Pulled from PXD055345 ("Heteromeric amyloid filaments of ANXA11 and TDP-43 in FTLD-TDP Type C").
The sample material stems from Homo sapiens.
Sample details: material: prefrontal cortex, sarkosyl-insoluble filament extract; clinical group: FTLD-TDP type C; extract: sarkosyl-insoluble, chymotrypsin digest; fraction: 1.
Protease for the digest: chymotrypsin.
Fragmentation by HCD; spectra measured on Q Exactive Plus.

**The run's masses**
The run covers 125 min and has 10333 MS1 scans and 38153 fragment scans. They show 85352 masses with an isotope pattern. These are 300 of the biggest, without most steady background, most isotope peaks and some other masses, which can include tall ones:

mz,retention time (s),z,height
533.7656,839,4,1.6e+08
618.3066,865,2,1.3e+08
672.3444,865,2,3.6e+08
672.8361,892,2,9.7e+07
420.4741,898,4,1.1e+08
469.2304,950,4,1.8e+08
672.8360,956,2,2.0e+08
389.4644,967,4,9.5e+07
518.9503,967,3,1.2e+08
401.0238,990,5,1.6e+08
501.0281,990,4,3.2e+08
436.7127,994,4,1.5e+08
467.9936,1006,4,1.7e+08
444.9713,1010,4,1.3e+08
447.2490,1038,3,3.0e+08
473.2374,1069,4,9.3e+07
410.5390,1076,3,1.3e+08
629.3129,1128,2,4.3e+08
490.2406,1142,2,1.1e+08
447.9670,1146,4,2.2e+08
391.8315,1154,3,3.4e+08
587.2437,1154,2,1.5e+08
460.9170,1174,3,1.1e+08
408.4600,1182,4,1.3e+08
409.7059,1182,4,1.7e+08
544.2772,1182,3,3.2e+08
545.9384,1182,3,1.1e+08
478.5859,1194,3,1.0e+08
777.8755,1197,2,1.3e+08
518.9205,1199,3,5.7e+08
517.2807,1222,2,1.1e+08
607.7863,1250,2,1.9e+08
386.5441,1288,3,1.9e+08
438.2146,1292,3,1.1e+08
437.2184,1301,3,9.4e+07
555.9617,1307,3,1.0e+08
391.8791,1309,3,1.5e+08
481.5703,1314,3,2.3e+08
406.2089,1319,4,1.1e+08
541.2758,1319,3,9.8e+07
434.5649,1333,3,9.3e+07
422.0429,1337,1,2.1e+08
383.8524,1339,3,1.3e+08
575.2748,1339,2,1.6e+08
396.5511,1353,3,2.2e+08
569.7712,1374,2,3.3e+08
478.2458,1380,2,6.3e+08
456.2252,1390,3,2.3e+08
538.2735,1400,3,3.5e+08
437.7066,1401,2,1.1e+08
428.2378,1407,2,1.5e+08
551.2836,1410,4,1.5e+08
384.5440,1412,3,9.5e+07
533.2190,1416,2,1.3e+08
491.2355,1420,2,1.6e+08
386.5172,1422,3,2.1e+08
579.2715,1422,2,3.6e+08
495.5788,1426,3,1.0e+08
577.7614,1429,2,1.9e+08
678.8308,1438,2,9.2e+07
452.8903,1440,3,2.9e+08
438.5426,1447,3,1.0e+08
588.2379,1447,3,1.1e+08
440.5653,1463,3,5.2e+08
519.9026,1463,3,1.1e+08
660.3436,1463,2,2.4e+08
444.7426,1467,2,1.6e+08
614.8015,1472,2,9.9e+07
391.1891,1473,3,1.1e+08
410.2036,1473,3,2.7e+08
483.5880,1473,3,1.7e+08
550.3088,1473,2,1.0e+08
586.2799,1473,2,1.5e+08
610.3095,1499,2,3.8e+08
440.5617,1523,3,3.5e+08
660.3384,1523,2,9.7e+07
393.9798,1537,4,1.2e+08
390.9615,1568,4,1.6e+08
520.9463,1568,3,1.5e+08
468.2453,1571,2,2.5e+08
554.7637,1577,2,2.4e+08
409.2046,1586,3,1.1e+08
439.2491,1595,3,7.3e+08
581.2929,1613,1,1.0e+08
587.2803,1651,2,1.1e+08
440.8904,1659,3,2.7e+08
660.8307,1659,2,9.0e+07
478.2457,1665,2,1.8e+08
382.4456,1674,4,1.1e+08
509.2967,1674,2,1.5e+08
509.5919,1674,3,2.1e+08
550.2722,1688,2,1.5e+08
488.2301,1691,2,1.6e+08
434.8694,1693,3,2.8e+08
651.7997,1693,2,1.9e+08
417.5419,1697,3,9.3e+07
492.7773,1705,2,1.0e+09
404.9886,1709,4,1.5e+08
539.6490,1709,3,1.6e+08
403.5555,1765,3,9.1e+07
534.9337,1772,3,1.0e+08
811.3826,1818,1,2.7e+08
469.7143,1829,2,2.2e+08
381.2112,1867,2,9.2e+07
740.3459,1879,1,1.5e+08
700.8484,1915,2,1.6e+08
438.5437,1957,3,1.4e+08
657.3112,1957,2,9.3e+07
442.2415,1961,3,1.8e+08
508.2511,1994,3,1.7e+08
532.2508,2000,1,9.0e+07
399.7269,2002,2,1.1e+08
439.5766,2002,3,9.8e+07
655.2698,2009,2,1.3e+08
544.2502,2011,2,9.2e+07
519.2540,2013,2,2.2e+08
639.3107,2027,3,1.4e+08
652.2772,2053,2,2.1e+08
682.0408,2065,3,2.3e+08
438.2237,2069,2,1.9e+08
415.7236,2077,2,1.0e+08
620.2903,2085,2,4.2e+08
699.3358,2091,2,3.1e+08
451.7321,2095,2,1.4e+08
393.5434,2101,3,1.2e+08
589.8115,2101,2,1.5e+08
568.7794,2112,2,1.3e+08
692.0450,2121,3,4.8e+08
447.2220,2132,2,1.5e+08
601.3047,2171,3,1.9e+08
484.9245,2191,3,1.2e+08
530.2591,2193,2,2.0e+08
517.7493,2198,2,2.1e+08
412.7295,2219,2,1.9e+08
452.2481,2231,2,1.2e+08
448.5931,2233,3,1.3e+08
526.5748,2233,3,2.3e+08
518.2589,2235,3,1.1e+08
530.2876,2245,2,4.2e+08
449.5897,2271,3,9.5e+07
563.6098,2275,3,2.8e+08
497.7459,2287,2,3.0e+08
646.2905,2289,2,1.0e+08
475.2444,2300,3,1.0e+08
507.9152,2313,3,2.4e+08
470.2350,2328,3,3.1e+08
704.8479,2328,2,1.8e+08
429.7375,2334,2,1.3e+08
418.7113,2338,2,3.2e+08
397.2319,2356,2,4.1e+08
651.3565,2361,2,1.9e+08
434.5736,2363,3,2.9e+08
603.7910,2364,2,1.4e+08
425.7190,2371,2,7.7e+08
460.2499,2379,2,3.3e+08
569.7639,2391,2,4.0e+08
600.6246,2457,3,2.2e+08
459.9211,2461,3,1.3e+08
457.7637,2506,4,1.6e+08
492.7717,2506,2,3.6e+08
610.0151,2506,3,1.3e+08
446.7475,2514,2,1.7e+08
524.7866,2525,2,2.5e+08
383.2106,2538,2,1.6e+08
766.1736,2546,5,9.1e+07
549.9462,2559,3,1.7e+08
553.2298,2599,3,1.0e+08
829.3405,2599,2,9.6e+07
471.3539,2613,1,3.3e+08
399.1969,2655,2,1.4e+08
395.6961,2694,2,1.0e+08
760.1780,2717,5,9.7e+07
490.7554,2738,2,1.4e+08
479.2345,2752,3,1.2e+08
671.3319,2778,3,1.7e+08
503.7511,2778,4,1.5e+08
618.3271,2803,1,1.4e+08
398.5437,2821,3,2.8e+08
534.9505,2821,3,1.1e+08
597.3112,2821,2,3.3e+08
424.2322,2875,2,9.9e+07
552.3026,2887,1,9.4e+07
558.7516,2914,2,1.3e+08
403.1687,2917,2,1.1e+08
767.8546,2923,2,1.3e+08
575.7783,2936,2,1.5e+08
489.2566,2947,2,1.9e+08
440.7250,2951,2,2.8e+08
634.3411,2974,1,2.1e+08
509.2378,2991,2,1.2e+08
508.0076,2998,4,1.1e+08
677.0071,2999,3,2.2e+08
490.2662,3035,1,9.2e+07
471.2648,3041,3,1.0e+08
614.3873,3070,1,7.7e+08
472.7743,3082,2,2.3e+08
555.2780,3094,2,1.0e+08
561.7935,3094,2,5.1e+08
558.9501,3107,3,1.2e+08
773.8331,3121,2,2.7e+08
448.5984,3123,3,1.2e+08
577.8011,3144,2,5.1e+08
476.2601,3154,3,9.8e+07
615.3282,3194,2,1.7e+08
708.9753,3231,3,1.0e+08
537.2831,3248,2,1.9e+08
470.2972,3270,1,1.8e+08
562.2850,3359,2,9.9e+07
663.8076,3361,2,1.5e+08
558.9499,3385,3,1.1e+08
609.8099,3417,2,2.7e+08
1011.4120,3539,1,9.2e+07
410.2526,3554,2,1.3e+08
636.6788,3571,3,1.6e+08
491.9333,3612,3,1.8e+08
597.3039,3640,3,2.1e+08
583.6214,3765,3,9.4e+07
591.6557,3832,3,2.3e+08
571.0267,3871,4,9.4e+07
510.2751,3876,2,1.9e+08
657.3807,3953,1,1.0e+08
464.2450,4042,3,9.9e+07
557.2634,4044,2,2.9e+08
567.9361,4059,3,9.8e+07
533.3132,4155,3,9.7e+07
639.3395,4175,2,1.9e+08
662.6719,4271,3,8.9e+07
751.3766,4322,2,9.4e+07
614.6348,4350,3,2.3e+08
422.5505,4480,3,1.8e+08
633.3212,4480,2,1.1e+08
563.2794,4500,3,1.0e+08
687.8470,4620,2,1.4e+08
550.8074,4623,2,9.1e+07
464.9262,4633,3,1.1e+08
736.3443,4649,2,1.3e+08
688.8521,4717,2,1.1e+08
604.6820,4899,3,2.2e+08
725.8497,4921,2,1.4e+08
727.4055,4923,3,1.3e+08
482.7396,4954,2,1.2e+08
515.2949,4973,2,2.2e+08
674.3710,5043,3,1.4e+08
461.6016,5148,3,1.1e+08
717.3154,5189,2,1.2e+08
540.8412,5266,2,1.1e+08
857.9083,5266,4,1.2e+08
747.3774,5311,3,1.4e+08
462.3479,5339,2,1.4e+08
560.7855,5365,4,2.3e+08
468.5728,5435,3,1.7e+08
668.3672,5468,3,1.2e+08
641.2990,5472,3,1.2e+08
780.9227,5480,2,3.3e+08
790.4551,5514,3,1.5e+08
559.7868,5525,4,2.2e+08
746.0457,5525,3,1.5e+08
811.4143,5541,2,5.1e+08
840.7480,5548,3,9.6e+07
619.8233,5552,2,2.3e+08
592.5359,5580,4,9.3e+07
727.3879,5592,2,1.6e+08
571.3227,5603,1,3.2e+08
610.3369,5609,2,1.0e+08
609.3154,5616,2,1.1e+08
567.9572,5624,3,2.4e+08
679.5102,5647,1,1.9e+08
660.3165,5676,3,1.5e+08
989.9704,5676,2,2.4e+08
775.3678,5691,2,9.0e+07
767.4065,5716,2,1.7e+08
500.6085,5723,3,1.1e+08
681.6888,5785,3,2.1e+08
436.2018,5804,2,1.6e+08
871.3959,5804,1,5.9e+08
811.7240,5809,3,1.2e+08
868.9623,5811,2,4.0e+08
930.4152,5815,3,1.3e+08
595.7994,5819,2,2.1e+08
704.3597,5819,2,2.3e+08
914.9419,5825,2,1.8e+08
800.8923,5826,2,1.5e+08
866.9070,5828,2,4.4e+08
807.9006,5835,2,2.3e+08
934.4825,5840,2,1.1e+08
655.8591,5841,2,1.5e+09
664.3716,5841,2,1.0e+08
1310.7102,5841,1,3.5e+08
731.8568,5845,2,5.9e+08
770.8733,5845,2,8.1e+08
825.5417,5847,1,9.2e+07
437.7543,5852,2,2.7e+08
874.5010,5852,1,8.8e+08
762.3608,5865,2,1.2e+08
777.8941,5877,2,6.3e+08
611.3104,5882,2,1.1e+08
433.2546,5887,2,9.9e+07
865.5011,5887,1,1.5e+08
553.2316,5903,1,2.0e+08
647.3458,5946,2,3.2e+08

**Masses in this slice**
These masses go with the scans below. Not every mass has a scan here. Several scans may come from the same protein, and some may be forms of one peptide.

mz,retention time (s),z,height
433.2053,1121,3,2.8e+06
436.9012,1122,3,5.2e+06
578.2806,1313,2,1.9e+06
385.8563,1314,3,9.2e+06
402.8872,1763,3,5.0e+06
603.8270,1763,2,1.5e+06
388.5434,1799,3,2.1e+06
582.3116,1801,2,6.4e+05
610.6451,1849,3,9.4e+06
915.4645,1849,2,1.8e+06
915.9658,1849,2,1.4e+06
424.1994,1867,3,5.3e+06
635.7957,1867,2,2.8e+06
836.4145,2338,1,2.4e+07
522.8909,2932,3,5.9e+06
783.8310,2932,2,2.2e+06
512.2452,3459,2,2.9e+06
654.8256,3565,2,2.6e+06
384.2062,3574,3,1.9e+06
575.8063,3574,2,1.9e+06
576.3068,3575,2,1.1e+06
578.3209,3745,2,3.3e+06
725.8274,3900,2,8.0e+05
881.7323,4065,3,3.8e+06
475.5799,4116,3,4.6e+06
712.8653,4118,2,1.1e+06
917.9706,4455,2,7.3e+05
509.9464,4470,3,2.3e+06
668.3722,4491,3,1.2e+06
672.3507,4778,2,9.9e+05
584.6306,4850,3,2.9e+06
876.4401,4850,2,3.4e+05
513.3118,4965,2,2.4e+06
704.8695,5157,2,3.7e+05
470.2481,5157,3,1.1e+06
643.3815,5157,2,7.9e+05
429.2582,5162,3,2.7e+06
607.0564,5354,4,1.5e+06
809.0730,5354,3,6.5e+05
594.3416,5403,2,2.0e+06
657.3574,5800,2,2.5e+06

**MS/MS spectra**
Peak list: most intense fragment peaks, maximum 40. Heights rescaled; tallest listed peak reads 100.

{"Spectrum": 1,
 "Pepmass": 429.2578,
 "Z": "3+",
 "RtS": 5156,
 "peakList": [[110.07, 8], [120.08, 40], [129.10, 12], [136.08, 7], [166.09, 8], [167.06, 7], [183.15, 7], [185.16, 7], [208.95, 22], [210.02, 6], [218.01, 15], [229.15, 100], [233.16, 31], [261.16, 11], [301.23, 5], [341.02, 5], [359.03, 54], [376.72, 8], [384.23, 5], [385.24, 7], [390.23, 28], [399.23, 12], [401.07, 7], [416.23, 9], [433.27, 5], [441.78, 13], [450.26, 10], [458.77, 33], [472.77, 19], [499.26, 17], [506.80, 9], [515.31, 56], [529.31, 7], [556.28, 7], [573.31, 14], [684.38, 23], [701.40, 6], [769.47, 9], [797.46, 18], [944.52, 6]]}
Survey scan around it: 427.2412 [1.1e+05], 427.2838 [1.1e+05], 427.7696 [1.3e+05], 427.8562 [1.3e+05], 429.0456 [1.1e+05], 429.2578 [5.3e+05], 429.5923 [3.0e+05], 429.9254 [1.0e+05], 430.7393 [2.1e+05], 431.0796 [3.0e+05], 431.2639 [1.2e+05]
Annotated peaks:
229.15,y2 +PL
384.23,b3 +RVQ
499.26,b4 +D
556.28,b5 +G
684.38,b6 +K
797.46,b7 +I
399.23,b7^2
944.52,b8 +F
472.77,b8^2
529.31,b9^2 +I
120.08,b2-NH3^2
390.23,b7-H2O^2
769.47,a7
233.16,int. IF-CO
261.16,int. IF
Matches:
#1 RVQDGKIFIPL, high

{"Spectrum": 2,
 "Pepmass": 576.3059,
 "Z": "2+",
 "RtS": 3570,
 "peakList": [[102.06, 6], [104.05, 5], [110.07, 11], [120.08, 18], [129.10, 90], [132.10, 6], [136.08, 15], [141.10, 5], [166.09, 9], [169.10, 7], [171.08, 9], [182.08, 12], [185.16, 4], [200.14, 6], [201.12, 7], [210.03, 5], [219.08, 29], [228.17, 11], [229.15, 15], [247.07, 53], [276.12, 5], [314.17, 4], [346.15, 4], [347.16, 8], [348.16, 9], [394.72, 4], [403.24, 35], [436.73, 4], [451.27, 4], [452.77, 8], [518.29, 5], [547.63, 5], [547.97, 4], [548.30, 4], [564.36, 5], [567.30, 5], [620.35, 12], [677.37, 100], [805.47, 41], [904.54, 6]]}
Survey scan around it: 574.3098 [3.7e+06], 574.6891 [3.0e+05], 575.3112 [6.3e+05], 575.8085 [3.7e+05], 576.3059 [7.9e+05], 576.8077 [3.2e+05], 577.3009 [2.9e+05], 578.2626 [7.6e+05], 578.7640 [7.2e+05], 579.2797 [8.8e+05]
Annotated peaks:
166.09,y1 +F
620.35,y6
677.37,y7 +G
805.47,y8 +K
403.24,y8^2
904.54,y9 +V
452.77,y9^2
518.29,y10^2 +M
247.07,b2 +DM
346.15,b3 +V
436.73,b9^2
394.72,y8-NH3^2
219.08,a2
567.30,precursor-NH3^2
228.17,int. VK
104.05,immonium M
120.08,immonium F
Matches:
#1 DMVKGGAGRLF isolated at M+1, high

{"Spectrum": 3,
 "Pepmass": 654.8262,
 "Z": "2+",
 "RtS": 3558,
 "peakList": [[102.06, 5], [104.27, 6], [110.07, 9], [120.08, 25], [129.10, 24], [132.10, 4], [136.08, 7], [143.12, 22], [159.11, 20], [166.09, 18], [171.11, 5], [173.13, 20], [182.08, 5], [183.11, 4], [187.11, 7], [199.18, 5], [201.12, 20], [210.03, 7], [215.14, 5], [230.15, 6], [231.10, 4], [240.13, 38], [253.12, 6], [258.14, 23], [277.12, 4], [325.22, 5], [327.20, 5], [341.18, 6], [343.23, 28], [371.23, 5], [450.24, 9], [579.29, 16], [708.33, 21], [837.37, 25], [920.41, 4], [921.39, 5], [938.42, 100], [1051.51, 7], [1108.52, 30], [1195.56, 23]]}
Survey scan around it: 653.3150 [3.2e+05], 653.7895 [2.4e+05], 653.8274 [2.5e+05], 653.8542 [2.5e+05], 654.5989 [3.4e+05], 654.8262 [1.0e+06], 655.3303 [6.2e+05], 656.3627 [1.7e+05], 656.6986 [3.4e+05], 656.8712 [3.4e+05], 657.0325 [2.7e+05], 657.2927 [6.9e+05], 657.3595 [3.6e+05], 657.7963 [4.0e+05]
Annotated peaks:
166.09,y1 +F
450.24,y3 +RQ
579.29,y4 +E
708.33,y5 +E
837.37,y6 +E
938.42,y7 +T
1051.51,y8 +I
1108.52,y9 +G
1195.56,y10 +S
201.12,b2 +LS
258.14,b3 +G
371.23,b4 +I
277.12,y2-NH3
920.41,y7-H2O
921.39,y7-NH3
183.11,b2-H2O
240.13,b3-H2O
173.13,a2
230.15,a3
343.23,a4
143.12,int. GI-CO
171.11,int. GI
215.14,int. IT
231.10,int. TE
102.06,immonium E
120.08,immonium F
Matches:
#1 LSGITEEERQF, high

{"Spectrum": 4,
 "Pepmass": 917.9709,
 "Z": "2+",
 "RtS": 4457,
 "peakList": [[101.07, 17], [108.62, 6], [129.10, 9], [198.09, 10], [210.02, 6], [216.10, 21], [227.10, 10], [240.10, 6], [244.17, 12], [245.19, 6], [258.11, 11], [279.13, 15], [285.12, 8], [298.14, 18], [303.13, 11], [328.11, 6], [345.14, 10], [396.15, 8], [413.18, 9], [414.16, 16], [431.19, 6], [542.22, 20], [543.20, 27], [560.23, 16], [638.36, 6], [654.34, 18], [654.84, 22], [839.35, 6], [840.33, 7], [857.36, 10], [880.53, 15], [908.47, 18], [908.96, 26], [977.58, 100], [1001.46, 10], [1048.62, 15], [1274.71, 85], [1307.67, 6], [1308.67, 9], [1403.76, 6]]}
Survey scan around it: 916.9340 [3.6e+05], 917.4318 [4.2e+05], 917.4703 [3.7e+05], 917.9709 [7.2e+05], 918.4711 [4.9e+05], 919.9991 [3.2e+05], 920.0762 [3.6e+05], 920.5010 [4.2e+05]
Annotated peaks:
245.19,y2 +LL
880.53,y8
977.58,y9 +P
1048.62,y10 +A
1274.71,y12 +PE
1403.76,y13 +E
216.10,b2 +QS
303.13,b3 +S
431.19,b4 +Q
560.23,b5 +E
857.36,b8 +PEA
198.09,b2-H2O
285.12,b3-H2O
413.18,b4-H2O
414.16,b4-NH3
542.22,b5-H2O
543.20,b5-NH3
839.35,b8-H2O
840.33,b8-NH3
101.07,a1
908.47,precursor-H2O^2
908.96,precursor-NH3^2
227.10,int. EP
240.10,int. QE-H2O
258.11,int. QE
298.14,int. PEA
345.14,int. SQE
Matches:
#1 QSSQEPEAPPPRDVALL isolated at M+1, high

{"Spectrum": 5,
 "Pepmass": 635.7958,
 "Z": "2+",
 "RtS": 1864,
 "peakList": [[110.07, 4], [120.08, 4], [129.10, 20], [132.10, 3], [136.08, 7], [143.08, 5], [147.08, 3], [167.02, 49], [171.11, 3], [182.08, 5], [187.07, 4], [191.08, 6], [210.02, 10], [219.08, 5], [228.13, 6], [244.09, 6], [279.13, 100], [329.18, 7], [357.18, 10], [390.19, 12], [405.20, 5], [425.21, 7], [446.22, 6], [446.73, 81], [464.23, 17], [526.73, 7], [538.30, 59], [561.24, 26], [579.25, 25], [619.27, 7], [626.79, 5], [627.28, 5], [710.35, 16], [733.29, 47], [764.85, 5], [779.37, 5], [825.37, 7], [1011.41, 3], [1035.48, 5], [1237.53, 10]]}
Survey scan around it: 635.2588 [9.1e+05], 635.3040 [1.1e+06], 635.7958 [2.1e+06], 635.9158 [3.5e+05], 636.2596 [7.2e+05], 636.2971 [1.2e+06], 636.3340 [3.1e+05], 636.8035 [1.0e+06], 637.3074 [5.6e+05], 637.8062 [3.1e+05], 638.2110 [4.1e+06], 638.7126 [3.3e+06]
Annotated peaks:
132.10,y1 +L
538.30,y4 +YRS
710.35,y6 +GD
825.37,y7 +N[Deamidated]
219.08,b2 +SM
446.22,b4 +AR
561.24,b5 +N[Deamidated]
733.29,b7 +GD
526.73,b9^2 +YR
1035.48,y9-NH3
191.08,a2
626.79,precursor-H2O^2
627.28,precursor-NH3^2
136.08,immonium Y
Matches:
#1 SMARN[Deamidated]GDYRSL, high

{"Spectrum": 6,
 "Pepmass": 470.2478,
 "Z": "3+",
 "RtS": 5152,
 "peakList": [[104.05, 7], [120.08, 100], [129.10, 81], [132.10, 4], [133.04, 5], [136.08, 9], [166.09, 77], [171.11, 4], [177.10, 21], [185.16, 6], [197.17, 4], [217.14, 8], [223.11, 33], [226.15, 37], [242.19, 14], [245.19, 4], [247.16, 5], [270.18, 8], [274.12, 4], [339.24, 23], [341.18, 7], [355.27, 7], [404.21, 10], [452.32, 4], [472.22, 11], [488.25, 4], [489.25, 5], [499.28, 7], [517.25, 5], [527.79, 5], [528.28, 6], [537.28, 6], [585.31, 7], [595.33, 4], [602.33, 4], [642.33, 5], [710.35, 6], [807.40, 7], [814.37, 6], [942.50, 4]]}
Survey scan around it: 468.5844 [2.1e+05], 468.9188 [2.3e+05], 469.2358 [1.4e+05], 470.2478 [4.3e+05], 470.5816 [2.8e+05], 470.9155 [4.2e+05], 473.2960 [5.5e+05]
Annotated peaks:
166.09,y1 +F
223.11,y2 +G
595.33,y5 +KMI
710.35,y6 +D
807.40,y7 +P
404.21,y7^2
242.19,b2 +IK
355.27,b3 +I
602.33,b5 +C[Carbamidomethyl]S
942.50,b8 +PDK
537.28,b9^2 +M
585.31,b5-NH3
528.28,b9-H2O^2
171.11,int. IG
274.12,int. IC[Carbamidomethyl]
341.18,int. PDK
472.22,int. PDKM
488.25,int. DKMI
642.33,int. PDKMIG
104.05,immonium M
120.08,immonium F
133.04,immonium C(cam)
Matches:
#1 IKIC[Carbamidomethyl]SPDKMIGF, high

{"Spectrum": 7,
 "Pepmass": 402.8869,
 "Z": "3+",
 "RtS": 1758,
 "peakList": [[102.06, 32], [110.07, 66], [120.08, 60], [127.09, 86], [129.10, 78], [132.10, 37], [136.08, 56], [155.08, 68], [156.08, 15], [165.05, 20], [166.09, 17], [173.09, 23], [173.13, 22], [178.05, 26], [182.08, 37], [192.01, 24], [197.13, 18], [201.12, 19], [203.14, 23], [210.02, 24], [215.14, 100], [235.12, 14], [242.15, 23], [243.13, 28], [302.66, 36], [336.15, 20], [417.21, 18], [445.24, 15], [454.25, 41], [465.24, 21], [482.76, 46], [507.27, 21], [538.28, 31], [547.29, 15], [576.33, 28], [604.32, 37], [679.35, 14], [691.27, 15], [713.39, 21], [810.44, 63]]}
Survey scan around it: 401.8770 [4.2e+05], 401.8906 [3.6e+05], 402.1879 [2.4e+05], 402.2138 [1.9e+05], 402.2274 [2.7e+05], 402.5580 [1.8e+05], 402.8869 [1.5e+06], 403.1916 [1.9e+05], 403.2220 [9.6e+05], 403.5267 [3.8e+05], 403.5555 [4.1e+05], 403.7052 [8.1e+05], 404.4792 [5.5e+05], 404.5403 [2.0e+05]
Annotated peaks:
132.10,y1 +L
203.14,y2 +A
576.33,y6
713.39,y7 +H
810.44,y8 +P
454.25,y9^2 +P
482.76,y10^2 +G
547.29,y11^2 +E
243.13,b2 +LE
538.28,b11^2
445.24,y9-H2O^2
215.14,a2
507.27,int. PHSGK
604.32,int. PPHSGK
102.06,immonium E
110.07,immonium H
Matches:
#1 LEGPPHSGKTAL, high

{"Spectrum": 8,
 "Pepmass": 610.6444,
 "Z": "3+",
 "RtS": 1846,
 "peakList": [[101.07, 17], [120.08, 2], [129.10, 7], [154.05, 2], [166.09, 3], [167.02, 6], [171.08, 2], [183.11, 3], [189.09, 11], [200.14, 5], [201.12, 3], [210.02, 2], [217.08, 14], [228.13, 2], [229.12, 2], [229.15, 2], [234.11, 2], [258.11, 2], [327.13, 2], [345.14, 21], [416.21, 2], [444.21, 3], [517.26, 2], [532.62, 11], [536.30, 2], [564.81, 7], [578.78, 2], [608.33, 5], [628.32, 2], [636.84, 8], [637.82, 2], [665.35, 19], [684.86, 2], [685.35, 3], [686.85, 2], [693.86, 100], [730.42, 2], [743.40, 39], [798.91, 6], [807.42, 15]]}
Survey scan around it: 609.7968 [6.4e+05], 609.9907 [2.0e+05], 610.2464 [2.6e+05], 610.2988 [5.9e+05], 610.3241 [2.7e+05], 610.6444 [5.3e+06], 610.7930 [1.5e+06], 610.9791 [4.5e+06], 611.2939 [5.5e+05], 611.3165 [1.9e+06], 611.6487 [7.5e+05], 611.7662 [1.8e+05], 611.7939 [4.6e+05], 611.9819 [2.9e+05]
Annotated peaks:
730.42,y8
536.30,y12^2
564.81,y13^2 +G
608.33,y14^2 +S
636.84,y15^2 +G
665.35,y16^2 +G
693.86,y17^2 +G
743.40,y18^2 +V
807.42,y19^2 +Q
217.08,b2 +SE
345.14,b3 +Q
444.21,b4 +V
684.86,y17-H2O^2
685.35,y17-NH3^2
798.91,y19-NH3^2
327.13,b3-H2O
189.09,a2
416.21,a4
200.14,int. QV-CO
228.13,int. QV
258.11,int. EQ
101.07,immonium Q
Matches:
#1 SEQVGGGSGGAGRGGAASRVL, fairly high

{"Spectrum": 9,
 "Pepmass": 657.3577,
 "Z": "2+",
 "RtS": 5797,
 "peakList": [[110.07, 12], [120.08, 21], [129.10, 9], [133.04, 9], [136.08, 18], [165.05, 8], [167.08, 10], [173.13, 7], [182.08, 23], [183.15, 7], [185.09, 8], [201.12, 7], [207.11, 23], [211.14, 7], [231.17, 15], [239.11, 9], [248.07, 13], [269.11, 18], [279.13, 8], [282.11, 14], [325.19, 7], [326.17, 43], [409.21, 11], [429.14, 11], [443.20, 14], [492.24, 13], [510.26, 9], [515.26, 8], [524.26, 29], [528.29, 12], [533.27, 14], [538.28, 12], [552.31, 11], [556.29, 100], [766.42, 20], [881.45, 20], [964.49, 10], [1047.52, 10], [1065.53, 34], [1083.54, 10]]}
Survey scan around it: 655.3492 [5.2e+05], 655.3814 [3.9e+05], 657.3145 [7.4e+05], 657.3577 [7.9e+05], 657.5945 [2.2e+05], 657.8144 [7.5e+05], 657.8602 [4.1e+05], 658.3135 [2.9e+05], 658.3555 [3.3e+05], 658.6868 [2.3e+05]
Annotated peaks:
231.17,y2 +VL
239.11,b2 +HT
443.20,b4 +GF
556.29,b5 +I
766.42,b7 +PL
881.45,b8 +D
1083.54,b10 +TT
538.28,b5-H2O
964.49,b9-H2O
1065.53,b10-H2O
533.27,b10-H2O^2
528.29,a5
173.13,int. TV-CO
183.15,int. IP-CO
201.12,int. TV
211.14,int. IP
326.17,int. PLD
110.07,immonium H
120.08,immonium F
Matches:
#1 HTGFIPLDTTVL, high

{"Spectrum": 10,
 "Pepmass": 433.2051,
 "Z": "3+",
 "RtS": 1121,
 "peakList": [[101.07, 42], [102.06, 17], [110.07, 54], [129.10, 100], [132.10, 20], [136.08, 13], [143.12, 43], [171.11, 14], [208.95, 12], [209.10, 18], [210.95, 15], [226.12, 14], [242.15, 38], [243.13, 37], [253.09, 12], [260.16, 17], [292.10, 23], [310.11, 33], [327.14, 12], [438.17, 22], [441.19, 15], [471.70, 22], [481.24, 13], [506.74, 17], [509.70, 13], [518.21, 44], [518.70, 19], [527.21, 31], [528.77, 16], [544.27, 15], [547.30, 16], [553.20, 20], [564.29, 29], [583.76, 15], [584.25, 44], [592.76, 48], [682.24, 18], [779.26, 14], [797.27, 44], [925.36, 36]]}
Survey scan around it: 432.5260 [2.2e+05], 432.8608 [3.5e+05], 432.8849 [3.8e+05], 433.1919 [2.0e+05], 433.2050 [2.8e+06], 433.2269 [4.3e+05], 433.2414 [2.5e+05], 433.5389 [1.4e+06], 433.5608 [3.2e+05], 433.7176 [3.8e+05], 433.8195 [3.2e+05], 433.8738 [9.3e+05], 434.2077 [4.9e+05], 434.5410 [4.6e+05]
Annotated peaks:
132.10,y1 +I
310.11,b3 +GDH
438.17,b4 +Q
553.20,b5 +D
682.24,b6 +E
797.27,b7 +D
925.36,b8 +K
527.21,b9^2 +Q
583.76,b10^2 +L
292.10,b3-H2O
779.26,b7-H2O
518.21,b9-H2O^2
518.70,b9-NH3^2
101.07,immonium Q
102.06,immonium E
110.07,immonium H
Matches:
#1 GDHQDEDKQLI, fairly high

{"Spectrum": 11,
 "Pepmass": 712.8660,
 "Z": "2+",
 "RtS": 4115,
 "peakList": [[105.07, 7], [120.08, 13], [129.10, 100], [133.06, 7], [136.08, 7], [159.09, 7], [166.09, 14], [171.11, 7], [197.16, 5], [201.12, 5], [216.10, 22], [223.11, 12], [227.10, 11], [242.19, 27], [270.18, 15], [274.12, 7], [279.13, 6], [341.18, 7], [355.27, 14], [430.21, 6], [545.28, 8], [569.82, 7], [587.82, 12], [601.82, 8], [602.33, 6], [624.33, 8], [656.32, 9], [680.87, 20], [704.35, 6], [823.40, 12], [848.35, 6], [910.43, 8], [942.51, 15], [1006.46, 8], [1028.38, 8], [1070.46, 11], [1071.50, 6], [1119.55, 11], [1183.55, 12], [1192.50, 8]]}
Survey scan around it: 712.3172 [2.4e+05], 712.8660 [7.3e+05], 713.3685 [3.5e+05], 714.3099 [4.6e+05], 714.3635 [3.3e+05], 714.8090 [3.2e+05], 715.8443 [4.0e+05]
Compared with scan 6, the neutral mass is about 16.00 Da heavier. Recurring here: scan 6's b2, b3, b5, b8, y1 and y2. Shifted by that mass, divided by the ion's charge: that scan's b9^2 to 545.28, y7 to 823.40.
Annotated peaks:
166.09,y1 +F
223.11,y2 +G
823.40,y7
910.43,y8 +S
1070.46,y9 +C[Carbamidomethyl]
1183.55,y10 +I
656.32,y11^2 +K
242.19,b2 +IK
355.27,b3 +I
602.33,b5 +C[Carbamidomethyl]S
942.51,b8 +PDK
545.28,b9^2 +M[Oxidation]
601.82,b10^2 +I
1006.46,y9-CH4SO
1119.55,y10-CH4SO
624.33,y11-CH4SO^2
680.87,precursor-CH4SO^2
704.35,precursor-NH3^2
341.18,int. PDK
120.08,immonium F
Matches:
#1 IKIC[Carbamidomethyl]SPDKM[Oxidation]IGF, high

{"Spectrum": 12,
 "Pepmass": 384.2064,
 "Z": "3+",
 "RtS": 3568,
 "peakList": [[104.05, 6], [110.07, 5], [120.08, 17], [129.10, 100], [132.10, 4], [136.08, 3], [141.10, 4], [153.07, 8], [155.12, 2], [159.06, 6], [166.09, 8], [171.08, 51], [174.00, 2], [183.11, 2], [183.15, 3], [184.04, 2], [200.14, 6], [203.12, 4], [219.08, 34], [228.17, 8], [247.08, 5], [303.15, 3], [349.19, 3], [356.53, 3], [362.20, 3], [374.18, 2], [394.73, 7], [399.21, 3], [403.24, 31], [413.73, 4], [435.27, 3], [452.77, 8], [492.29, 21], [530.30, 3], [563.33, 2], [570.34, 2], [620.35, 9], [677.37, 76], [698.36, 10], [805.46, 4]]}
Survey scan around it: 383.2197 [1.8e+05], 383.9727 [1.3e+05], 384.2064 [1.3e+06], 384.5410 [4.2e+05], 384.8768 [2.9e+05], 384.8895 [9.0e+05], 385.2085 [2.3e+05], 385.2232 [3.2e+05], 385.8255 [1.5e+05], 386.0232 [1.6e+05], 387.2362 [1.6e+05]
Annotated peaks:
166.09,y1 +F
492.29,y4 +GRL
563.33,y5 +A
620.35,y6 +G
677.37,y7 +G
805.46,y8 +K
403.24,y8^2
452.77,y9^2 +V
247.08,b2 +DM
394.73,y8-NH3^2
219.08,a2
228.17,int. VK
104.05,immonium M
120.08,immonium F
Matches:
#1 DMVKGGAGRLF, high

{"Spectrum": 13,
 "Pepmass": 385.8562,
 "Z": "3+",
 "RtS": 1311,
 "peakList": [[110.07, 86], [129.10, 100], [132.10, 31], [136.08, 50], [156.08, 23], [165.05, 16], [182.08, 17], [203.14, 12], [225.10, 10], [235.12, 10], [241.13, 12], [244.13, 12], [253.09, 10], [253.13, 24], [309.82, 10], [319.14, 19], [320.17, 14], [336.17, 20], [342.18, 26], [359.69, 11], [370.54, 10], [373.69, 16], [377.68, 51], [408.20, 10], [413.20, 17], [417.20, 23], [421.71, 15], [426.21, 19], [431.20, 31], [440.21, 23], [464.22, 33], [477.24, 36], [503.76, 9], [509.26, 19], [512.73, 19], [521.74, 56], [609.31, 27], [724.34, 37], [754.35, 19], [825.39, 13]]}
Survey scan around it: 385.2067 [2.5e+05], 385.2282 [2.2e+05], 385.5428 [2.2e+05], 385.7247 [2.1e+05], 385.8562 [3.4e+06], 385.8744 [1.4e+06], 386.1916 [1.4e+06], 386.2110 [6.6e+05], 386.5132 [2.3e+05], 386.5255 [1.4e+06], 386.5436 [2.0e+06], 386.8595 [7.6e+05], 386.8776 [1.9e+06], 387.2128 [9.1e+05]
Annotated peaks:
182.08,y1 +Y
319.14,y2 +H
464.22,y7^2
309.82,y7^3
521.74,y8^2 +D
609.31,b5
512.73,y8-H2O^2
110.07,immonium H
136.08,immonium Y
Matches:
#1 LDSRHLDHY, high

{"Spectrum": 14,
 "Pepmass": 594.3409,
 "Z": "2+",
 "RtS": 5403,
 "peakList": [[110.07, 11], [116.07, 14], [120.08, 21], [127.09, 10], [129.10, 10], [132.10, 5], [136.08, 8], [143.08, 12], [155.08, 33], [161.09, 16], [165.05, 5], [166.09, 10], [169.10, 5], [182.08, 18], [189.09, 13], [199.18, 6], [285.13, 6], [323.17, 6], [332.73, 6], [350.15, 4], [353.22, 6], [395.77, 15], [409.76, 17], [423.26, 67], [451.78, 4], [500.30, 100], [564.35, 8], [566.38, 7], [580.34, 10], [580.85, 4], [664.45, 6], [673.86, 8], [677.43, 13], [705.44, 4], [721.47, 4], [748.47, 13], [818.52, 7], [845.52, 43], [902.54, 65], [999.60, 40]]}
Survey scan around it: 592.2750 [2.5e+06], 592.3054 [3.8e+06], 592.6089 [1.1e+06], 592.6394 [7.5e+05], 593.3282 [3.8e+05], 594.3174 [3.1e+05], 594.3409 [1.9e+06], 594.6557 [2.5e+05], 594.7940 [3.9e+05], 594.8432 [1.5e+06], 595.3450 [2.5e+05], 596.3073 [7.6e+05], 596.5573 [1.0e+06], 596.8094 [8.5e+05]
Annotated peaks:
182.08,y1 +Y
564.35,y4 +RLL
677.43,y5 +I
748.47,y6 +A
845.52,y7 +P
423.26,y7^2
902.54,y8 +G
451.78,y8^2
999.60,y9 +P
500.30,y9^2
189.09,b2 +ST
161.09,a2
127.09,int. PG-CO
155.08,int. PG
169.10,int. PA
323.17,int. PGPA
664.45,int. PAIRLL
136.08,immonium Y
Matches:
#1 STPGPAIRLLY, high

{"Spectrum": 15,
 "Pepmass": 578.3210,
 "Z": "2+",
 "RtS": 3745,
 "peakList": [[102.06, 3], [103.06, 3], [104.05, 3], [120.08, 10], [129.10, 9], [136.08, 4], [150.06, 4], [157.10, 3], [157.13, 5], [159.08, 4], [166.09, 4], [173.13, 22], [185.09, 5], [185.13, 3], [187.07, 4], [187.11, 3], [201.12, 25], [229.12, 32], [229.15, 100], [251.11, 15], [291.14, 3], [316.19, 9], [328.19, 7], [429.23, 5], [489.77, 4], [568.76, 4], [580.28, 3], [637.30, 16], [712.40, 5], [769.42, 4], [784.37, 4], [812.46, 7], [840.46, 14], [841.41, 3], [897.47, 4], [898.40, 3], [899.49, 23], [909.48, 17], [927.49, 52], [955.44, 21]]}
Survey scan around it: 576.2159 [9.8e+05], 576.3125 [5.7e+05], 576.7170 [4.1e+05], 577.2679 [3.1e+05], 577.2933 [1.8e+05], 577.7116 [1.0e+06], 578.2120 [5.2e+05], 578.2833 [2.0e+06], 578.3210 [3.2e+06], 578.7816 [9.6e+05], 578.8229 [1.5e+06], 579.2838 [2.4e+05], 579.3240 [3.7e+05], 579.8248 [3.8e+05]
Annotated peaks:
229.15,y2 +PL
316.19,y3 +S
185.13,b2 +AL
712.40,b6
769.42,b7 +G
840.46,b8 +A
927.49,b9 +S
841.41,y8-NH3
909.48,b9-H2O
157.13,a2
812.46,a8
899.49,a9
157.10,int. SP-CO
159.08,int. AS
185.09,int. SP
187.07,int. EG
102.06,immonium E
Matches:
#1 ALLREEGASPL, high

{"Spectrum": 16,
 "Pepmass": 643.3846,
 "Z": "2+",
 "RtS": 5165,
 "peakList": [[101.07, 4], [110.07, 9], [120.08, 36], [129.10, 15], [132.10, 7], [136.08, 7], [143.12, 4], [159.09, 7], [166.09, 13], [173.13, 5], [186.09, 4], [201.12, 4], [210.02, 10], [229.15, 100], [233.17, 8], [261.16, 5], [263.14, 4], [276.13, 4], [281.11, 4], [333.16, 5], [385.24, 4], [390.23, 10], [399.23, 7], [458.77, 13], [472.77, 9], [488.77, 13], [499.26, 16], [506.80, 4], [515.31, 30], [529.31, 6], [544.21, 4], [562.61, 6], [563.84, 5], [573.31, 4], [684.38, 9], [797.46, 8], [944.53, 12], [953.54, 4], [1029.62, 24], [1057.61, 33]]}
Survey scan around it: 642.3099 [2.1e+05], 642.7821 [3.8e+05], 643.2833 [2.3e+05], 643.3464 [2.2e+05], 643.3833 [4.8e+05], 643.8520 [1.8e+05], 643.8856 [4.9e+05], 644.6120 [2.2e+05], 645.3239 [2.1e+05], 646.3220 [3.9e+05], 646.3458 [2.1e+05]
The same neutral mass as scan 1, in a different charge state and at about the same time. Recurring here: that scan's b4, b6, b7, b7^2, b8, b8^2, b9^2 and y2.
Annotated peaks:
132.10,y1 +L
229.15,y2 +P
499.26,b4
684.38,b6 +GK
797.46,b7 +I
399.23,b7^2
944.53,b8 +F
472.77,b8^2
1057.61,b9 +I
529.31,b9^2
506.80,y9-H2O^2
390.23,b7-H2O^2
1029.62,a9
233.17,int. IF-CO
261.16,int. IF
101.07,immonium Q
120.08,immonium F
Matches:
#1 RVQDGKIFIPL, high

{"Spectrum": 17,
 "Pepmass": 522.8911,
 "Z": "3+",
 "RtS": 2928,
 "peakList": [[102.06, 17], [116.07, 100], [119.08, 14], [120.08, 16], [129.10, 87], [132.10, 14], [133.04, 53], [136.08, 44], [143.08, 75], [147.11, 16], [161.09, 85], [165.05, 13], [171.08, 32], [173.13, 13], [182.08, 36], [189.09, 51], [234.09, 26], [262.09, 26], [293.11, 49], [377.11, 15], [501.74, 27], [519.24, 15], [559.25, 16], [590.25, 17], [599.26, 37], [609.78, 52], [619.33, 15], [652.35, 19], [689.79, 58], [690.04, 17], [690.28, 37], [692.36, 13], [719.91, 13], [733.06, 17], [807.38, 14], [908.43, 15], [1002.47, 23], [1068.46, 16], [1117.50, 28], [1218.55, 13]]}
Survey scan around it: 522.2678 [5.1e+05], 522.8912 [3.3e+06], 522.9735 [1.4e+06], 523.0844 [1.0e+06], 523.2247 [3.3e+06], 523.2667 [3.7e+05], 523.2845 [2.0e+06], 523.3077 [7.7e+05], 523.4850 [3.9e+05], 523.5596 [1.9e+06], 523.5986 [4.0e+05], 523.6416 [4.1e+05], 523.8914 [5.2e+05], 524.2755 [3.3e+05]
Annotated peaks:
182.08,y1 +Y
1002.47,y7
501.74,y7^2
1117.50,y8 +D
559.25,y8^2
1218.55,y9 +T
609.78,y9^2
689.79,y10^2 +C[Carbamidomethyl]
189.09,b2 +ST
293.11,y2-H2O
171.08,b2-H2O
161.09,a2
234.09,int. TC[Carbamidomethyl]-CO
262.09,int. TC[Carbamidomethyl]
377.11,int. C[Carbamidomethyl]TD
102.06,immonium E
120.08,immonium F
133.04,immonium C(cam)
136.08,immonium Y
Matches:
#1 STC[Carbamidomethyl]TDFERMKEY, fairly high

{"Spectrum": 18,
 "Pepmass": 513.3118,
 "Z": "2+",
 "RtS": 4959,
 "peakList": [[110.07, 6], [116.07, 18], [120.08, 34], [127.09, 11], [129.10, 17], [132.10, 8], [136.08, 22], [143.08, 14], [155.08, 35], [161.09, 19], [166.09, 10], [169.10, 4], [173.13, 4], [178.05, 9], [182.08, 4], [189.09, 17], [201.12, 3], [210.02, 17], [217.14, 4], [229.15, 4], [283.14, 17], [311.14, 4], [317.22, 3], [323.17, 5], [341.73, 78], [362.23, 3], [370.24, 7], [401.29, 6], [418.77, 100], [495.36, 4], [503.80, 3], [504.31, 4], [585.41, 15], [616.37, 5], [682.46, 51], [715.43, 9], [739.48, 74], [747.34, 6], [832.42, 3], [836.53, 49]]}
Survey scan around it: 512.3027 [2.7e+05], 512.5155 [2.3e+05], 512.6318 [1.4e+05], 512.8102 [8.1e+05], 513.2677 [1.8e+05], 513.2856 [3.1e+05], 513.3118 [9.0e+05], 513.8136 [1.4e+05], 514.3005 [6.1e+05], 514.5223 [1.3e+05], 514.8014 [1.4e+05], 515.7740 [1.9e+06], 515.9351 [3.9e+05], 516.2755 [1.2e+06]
Annotated peaks:
132.10,y1 +L
401.29,y3 +RL
585.41,y5 +AI
682.46,y6 +P
341.73,y6^2
739.48,y7 +G
370.24,y7^2
836.53,y8 +P
418.77,y8^2
189.09,b2 +ST
161.09,a2
503.80,precursor-H2O^2
127.09,int. PG-CO
155.08,int. PG
169.10,int. PA
323.17,int. PGPA
504.31,precursor-H2O^2 isotope
Matches:
#1 STPGPAIRLL isolated at M+1, high

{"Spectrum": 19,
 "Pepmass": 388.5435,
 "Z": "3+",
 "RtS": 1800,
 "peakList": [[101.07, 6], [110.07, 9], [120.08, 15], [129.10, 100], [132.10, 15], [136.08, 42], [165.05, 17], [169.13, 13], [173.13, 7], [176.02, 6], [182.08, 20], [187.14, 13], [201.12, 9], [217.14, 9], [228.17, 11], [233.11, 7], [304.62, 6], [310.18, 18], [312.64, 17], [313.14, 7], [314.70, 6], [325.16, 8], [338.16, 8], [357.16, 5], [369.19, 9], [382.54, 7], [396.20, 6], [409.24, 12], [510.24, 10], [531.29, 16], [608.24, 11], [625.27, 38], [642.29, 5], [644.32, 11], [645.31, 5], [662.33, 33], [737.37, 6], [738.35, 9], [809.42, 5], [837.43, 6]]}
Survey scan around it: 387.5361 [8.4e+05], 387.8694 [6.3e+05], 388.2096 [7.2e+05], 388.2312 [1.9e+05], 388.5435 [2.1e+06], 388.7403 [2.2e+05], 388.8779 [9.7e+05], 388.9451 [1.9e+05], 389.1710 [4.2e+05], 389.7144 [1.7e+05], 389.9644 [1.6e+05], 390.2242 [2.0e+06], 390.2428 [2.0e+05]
Annotated peaks:
182.08,y1 +Y
310.18,y2 +K
409.24,y3 +V
642.29,b6
325.16,b3-NH3
396.20,b4-NH3
510.24,b5-NH3
625.27,b6-NH3
312.64,b6-H2O^2
313.14,b6-NH3^2
737.37,b7-H2O
738.35,b7-NH3
369.19,b7-H2O^2
837.43,b8-NH3
101.07,a1
382.54,precursor-H2O^3
228.17,int. VK
136.08,immonium Y
Matches:
#1 QGRANDLVKY, fairly high

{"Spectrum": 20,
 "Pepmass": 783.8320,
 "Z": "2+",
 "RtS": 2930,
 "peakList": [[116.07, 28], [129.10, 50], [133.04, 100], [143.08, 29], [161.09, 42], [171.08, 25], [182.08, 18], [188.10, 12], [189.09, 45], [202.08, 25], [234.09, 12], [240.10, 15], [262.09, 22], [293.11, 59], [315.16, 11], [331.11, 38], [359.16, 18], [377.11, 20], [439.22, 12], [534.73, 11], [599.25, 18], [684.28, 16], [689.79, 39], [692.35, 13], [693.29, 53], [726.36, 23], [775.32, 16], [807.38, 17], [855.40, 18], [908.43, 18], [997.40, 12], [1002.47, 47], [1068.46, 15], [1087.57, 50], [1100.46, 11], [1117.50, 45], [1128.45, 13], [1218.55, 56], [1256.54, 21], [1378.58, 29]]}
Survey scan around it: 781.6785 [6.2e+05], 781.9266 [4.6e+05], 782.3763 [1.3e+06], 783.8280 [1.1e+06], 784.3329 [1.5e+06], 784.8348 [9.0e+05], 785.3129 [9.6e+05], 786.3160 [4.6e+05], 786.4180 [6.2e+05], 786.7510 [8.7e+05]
The same neutral mass as scan 17, at another charge and at about the same time. Shared peaks include that scan's b2, y1, y7, y8, y9 and y10^2.
Annotated peaks:
182.08,y1 +Y
439.22,y3 +KE
726.36,y5 +RM
855.40,y6 +E
1002.47,y7 +F
1117.50,y8 +D
1218.55,y9 +T
1378.58,y10 +C[Carbamidomethyl]
689.79,y10^2
189.09,b2 +ST
997.40,b8
1128.45,b9 +M
1256.54,b10 +K
693.29,b11^2 +E
293.11,y2-H2O
1100.46,y8-NH3
171.08,b2-H2O
331.11,b3-H2O
684.28,b11-H2O^2
161.09,a2
775.32,precursor-NH3^2
234.09,int. TC[Carbamidomethyl]-CO
262.09,int. TC[Carbamidomethyl]
377.11,int. C[Carbamidomethyl]TD
133.04,immonium C(cam)
Matches:
#1 STC[Carbamidomethyl]TDFERMKEY, high

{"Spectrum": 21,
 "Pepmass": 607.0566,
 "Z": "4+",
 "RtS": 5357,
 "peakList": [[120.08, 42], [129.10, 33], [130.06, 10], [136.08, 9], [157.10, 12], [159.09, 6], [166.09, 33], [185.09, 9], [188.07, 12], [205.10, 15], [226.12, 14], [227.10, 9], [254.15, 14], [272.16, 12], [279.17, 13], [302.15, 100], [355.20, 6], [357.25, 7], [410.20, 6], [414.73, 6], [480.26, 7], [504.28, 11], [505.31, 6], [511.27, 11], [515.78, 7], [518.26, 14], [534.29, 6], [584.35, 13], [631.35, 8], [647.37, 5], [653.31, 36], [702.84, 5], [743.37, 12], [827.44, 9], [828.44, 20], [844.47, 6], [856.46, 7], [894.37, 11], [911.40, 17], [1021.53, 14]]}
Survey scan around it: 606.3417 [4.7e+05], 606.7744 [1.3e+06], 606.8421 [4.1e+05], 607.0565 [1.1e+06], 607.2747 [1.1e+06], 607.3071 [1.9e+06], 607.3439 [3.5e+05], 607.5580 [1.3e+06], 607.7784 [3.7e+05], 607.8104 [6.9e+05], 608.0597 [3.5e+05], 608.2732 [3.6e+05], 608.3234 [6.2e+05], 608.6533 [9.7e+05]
Annotated peaks:
166.09,y1 +F
279.17,y2 +L
504.28,y4 +PQ
1021.53,y8
511.27,y8^2
505.31,b4
480.26,b8^2
515.78,b9^2 +A
653.31,b11^2 +C[Carbamidomethyl]D
702.84,b12^2 +V
584.35,b5-H2O
355.20,int. KPE
518.26,int. PEKY
743.37,int. PEKYPQ
120.08,immonium F
136.08,immonium Y
Matches:
#1 KFTKPELDAC[Carbamidomethyl]DVPEKYPQLF, fairly high

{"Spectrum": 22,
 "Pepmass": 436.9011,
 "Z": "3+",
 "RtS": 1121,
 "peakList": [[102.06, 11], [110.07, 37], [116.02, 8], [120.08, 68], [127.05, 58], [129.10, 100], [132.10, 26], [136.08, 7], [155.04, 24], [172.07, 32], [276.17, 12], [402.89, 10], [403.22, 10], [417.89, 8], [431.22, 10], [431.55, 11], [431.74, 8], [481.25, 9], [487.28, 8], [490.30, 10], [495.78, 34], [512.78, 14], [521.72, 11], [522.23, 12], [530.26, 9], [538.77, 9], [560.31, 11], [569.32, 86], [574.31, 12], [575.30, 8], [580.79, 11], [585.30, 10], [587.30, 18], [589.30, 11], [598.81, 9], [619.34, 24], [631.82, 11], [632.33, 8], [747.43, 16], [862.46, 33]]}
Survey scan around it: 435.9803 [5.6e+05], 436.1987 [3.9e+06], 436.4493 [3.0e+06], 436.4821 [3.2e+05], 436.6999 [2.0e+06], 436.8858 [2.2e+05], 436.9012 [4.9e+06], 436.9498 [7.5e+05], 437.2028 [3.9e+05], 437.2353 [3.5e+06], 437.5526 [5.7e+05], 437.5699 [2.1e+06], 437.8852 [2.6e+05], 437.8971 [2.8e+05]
Annotated peaks:
132.10,y1 +I
490.30,y4 +RTT
619.34,y5 +E
747.43,y6 +K
862.46,y7 +D
431.74,y7^2
495.78,y8^2 +K
569.32,y9^2 +F
417.89,y10^3 +N
172.07,b2 +GN
538.77,b9^2
589.30,b10^2 +T
560.31,y9-H2O^2
155.04,b2-NH3
580.79,b10-NH3^2
431.22,precursor-NH3^3
276.17,int. FK
102.06,immonium E
120.08,immonium F
Matches:
#1 GNFKDKERTTI, high

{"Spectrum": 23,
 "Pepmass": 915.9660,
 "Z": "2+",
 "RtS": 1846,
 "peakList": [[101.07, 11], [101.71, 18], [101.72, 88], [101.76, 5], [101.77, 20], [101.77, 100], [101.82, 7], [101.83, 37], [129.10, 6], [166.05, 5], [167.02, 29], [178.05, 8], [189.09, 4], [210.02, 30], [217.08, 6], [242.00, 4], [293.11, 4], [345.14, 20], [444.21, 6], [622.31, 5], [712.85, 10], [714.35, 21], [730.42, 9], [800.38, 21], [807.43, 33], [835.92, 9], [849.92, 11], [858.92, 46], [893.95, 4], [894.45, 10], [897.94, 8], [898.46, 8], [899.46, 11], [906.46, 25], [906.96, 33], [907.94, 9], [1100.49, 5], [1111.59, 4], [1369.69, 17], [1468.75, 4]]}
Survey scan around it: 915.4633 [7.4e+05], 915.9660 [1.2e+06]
Annotated peaks:
730.42,y8
807.43,y19^2
217.08,b2 +SE
345.14,b3 +Q
444.21,b4 +V
1100.49,b13
800.38,b19^2
849.92,b20^2 +V
1111.59,y13-NH3
1369.69,y17-NH3
1468.75,y18-NH3
189.09,a2
906.46,precursor-H2O^2
906.96,precursor-NH3^2
101.07,immonium Q
Matches:
#1 SEQVGGGSGGAGRGGAASRVL isolated at M+1, fairly high

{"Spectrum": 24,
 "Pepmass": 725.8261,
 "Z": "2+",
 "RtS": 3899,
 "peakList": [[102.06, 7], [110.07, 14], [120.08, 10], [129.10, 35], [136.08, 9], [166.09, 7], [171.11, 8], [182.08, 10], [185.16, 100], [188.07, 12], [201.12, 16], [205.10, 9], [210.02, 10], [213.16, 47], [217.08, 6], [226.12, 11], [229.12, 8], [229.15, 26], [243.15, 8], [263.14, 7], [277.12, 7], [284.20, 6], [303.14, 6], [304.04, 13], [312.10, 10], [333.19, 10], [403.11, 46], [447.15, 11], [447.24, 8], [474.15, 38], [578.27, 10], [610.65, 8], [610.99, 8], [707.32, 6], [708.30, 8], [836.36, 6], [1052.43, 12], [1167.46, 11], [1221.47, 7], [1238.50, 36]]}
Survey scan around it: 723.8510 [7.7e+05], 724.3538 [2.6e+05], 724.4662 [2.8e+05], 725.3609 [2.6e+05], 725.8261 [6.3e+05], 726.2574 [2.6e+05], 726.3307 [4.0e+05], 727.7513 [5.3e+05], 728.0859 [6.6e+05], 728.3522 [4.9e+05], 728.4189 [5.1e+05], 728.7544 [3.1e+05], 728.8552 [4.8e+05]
Annotated peaks:
205.10,y1 +W
333.19,y2 +K
447.24,y3 +N
578.27,y4 +M
707.32,y5 +E
836.36,y6 +E
1052.43,y8 +SE
1167.46,y9 +D
1238.50,y10 +A
213.16,b2 +LV
284.20,b3 +A
1221.47,y10-NH3
185.16,a2
171.11,int. VA
217.08,int. SE
243.15,int. NK
102.06,immonium E
Matches:
#1 LVADSEEEMNKW, high

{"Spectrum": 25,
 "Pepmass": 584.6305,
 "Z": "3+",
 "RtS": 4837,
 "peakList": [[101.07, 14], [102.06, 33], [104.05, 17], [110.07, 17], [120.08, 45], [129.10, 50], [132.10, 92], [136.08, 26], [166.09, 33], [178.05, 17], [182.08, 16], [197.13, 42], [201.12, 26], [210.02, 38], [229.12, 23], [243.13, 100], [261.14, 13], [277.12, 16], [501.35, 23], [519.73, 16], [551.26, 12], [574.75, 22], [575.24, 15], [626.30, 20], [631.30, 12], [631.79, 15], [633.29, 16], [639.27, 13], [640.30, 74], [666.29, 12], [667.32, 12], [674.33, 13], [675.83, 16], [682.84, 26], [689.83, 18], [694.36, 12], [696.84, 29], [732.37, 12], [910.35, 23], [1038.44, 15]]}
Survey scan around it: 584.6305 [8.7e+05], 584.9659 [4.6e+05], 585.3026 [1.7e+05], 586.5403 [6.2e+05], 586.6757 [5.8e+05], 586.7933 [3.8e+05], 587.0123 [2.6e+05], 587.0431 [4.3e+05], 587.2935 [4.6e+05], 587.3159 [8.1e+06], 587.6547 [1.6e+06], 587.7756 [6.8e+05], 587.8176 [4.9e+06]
Annotated peaks:
132.10,y1 +L
261.14,y2 +E
551.26,b5
666.29,b6 +D
910.35,b8 +ED
1038.44,b9 +K
519.73,b9^2
640.30,b11^2 +QL
696.84,b12^2 +I
243.13,y2-H2O
574.75,b10-H2O^2
575.24,b10-NH3^2
631.30,b11-H2O^2
631.79,b11-NH3^2
201.12,int. VE-CO
229.12,int. VE
101.07,immonium Q
102.06,immonium E
110.07,immonium H
Matches:
#1 IGDHQDEDKQLIVEL, high

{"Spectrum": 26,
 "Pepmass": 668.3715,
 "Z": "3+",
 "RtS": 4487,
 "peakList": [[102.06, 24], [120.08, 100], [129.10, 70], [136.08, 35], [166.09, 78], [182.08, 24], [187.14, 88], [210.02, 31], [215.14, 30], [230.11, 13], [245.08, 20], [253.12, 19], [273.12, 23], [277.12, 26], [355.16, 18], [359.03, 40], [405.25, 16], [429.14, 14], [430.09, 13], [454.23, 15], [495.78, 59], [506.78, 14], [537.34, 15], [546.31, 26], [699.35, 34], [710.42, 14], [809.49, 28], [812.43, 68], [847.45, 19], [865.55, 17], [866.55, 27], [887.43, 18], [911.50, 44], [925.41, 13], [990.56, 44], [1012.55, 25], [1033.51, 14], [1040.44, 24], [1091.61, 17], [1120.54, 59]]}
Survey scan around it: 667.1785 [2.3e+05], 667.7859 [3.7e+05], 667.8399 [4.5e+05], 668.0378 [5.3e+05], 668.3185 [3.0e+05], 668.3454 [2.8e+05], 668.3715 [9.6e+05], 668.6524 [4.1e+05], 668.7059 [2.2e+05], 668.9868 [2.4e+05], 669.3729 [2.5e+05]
Annotated peaks:
182.08,y1 +Y
537.34,y4 +KKV
990.56,y8
495.78,y8^2
1091.61,y9 +T
546.31,y9^2
699.35,b7
812.43,b8 +L
911.50,b9 +V
1012.55,b10 +T
506.78,b10^2
355.16,int. PEQ
454.23,int. PEQV
710.42,int. PEQVKK
102.06,immonium E
136.08,immonium Y
Matches:
#1 KPVGMADLVTPEQVKKVY isolated at M+1, fairly high

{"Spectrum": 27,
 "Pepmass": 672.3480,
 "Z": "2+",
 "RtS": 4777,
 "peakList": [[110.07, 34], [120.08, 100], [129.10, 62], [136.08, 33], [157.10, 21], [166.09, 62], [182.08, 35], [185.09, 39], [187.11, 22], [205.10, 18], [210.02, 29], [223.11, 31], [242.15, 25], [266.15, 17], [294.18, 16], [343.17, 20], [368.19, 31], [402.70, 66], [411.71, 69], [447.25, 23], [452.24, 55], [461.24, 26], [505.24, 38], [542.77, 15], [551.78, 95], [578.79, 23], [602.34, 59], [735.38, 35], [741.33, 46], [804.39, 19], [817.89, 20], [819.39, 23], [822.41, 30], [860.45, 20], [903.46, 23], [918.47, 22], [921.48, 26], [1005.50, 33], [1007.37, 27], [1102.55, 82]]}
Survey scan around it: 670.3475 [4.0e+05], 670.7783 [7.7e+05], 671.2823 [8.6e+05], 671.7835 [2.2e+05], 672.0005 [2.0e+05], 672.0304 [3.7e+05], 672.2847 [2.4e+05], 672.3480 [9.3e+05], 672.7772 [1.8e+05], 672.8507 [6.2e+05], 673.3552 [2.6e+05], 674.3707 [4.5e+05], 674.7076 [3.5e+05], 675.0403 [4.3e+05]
Annotated peaks:
182.08,y1 +Y
505.24,y4 +HSV
819.39,y7 +NSL
918.47,y8 +V
1005.50,y9 +S
1102.55,y10 +P
551.78,y10^2
242.15,b3 +AGI
542.77,y10-H2O^2
110.07,immonium H
136.08,immonium Y
Matches:
#1 AGIPSVNSLHSVY, high

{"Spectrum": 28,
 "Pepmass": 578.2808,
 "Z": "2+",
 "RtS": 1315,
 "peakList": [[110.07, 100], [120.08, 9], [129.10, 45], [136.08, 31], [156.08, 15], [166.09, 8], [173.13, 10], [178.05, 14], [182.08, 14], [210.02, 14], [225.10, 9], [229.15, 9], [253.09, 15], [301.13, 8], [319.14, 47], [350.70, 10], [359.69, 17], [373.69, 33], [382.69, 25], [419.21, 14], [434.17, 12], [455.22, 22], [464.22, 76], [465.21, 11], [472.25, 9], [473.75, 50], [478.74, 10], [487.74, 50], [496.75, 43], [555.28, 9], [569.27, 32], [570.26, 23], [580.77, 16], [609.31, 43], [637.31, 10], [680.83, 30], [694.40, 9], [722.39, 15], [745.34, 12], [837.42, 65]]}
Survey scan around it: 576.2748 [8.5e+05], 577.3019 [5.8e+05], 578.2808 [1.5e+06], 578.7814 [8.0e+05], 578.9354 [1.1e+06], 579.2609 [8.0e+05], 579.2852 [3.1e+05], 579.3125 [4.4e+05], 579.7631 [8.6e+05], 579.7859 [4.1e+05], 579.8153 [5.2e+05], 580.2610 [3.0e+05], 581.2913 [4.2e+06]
Same neutral mass as scan 13, at another charge and at about the same time. Recurring here: scan 13's b5, y1, y2 and y7^2.
Annotated peaks:
182.08,y1 +Y
319.14,y2 +H
434.17,y3 +D
464.22,y7^2
472.25,b4
609.31,b5 +H
722.39,b6 +L
837.42,b7 +D
419.21,b7^2
487.74,b8^2 +H
301.13,y2-H2O
455.22,b4-NH3
478.74,b8-H2O^2
694.40,a6
569.27,precursor-H2O^2
225.10,int. DH-CO
253.09,int. DH
110.07,immonium H
136.08,immonium Y
Matches:
#1 LDSRHLDHY, high

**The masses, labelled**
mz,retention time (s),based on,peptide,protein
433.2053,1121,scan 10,GDHQDEDKQLI,-
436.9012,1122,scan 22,GNFKDKERTTI,NSF
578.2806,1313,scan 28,LDSRHLDHY,DNAJC6
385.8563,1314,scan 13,LDSRHLDHY,DNAJC6
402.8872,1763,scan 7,LEGPPHSGKTAL,NSF
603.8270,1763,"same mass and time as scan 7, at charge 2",LEGPPHSGKTAL,NSF
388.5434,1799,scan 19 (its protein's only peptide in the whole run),QGRANDLVKY,MAGED2 (rests on one peptide)
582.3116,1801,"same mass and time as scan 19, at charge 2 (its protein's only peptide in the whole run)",QGRANDLVKY,MAGED2 (rests on one peptide)
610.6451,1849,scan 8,SEQVGGGSGGAGRGGAASRVL,SYN1
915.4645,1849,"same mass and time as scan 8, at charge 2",SEQVGGGSGGAGRGGAASRVL,SYN1
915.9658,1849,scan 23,SEQVGGGSGGAGRGGAASRVL isolated at M+1,SYN1
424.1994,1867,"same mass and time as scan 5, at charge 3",SMARN[Deamidated]GDYRSL,SYN1
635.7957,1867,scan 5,SMARN[Deamidated]GDYRSL,SYN1
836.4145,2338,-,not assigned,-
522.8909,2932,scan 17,STC[Carbamidomethyl]TDFERMKEY,DNAJC6
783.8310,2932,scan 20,STC[Carbamidomethyl]TDFERMKEY,DNAJC6
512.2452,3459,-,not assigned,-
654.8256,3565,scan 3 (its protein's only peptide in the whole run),LSGITEEERQF,SHANK2 (rests on one peptide)
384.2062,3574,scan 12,DMVKGGAGRLF,DNAJC6
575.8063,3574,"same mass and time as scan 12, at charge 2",DMVKGGAGRLF,DNAJC6
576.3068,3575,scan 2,DMVKGGAGRLF isolated at M+1,DNAJC6
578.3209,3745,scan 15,ALLREEGASPL,NSF
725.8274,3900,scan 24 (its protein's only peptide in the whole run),LVADSEEEMNKW,GAB1 (rests on one peptide)
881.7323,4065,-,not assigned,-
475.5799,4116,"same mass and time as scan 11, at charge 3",IKIC[Carbamidomethyl]SPDKM[Oxidation]IGF,NSF
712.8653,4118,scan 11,IKIC[Carbamidomethyl]SPDKM[Oxidation]IGF,NSF
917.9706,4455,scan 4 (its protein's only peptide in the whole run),QSSQEPEAPPPRDVALL isolated at M+1,MAGED2 (rests on one peptide)
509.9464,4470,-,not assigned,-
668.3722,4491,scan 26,KPVGMADLVTPEQVKKVY isolated at M+1,DNAJC6
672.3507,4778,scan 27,AGIPSVNSLHSVY,SYN1
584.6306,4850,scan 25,IGDHQDEDKQLIVEL,SYN1
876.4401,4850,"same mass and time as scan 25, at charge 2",IGDHQDEDKQLIVEL,SYN1
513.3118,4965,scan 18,STPGPAIRLL isolated at M+1,DNAJC6
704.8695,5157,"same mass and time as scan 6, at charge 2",IKIC[Carbamidomethyl]SPDKMIGF,NSF
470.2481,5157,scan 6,IKIC[Carbamidomethyl]SPDKMIGF,NSF
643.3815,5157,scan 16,RVQDGKIFIPL,DNAJC6
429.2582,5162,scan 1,RVQDGKIFIPL,DNAJC6
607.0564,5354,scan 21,KFTKPELDAC[Carbamidomethyl]DVPEKYPQLF,DNAJC6
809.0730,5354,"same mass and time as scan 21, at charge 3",KFTKPELDAC[Carbamidomethyl]DVPEKYPQLF,DNAJC6
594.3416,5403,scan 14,STPGPAIRLLY,DNAJC6
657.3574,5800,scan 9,HTGFIPLDTTVL,DNAJC6

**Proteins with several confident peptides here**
- Scans 1, 2, 9, 12, 13, 14, 16, 17, 18, 20, 21, 26 and 28: 9 peptides of Auxilin (DNAJC6, O75061). These scans cover residues 24-34, 98-106, 186-196, 266-288, 326-357 and 852-869 of its 913 residues.
- Scans 4 and 19: 2 peptides of Melanoma-associated antigen D2 (MAGED2, Q9UNF1). These scans cover residues 263-289 of its 606 residues.
- Scans 5, 8, 23, 25 and 27: 4 peptides of Synapsin-1 (SYN1, P17600). These scans cover residues 96-116, 191-201, 208-220 and 395-409 of its 705 residues.
- Scans 6, 7, 11, 15 and 22: 4 peptides of Vesicle-fusing ATPase (NSF, P46459). These scans cover residues 541-552, 565-576, 684-694 and 731-741 of its 744 residues.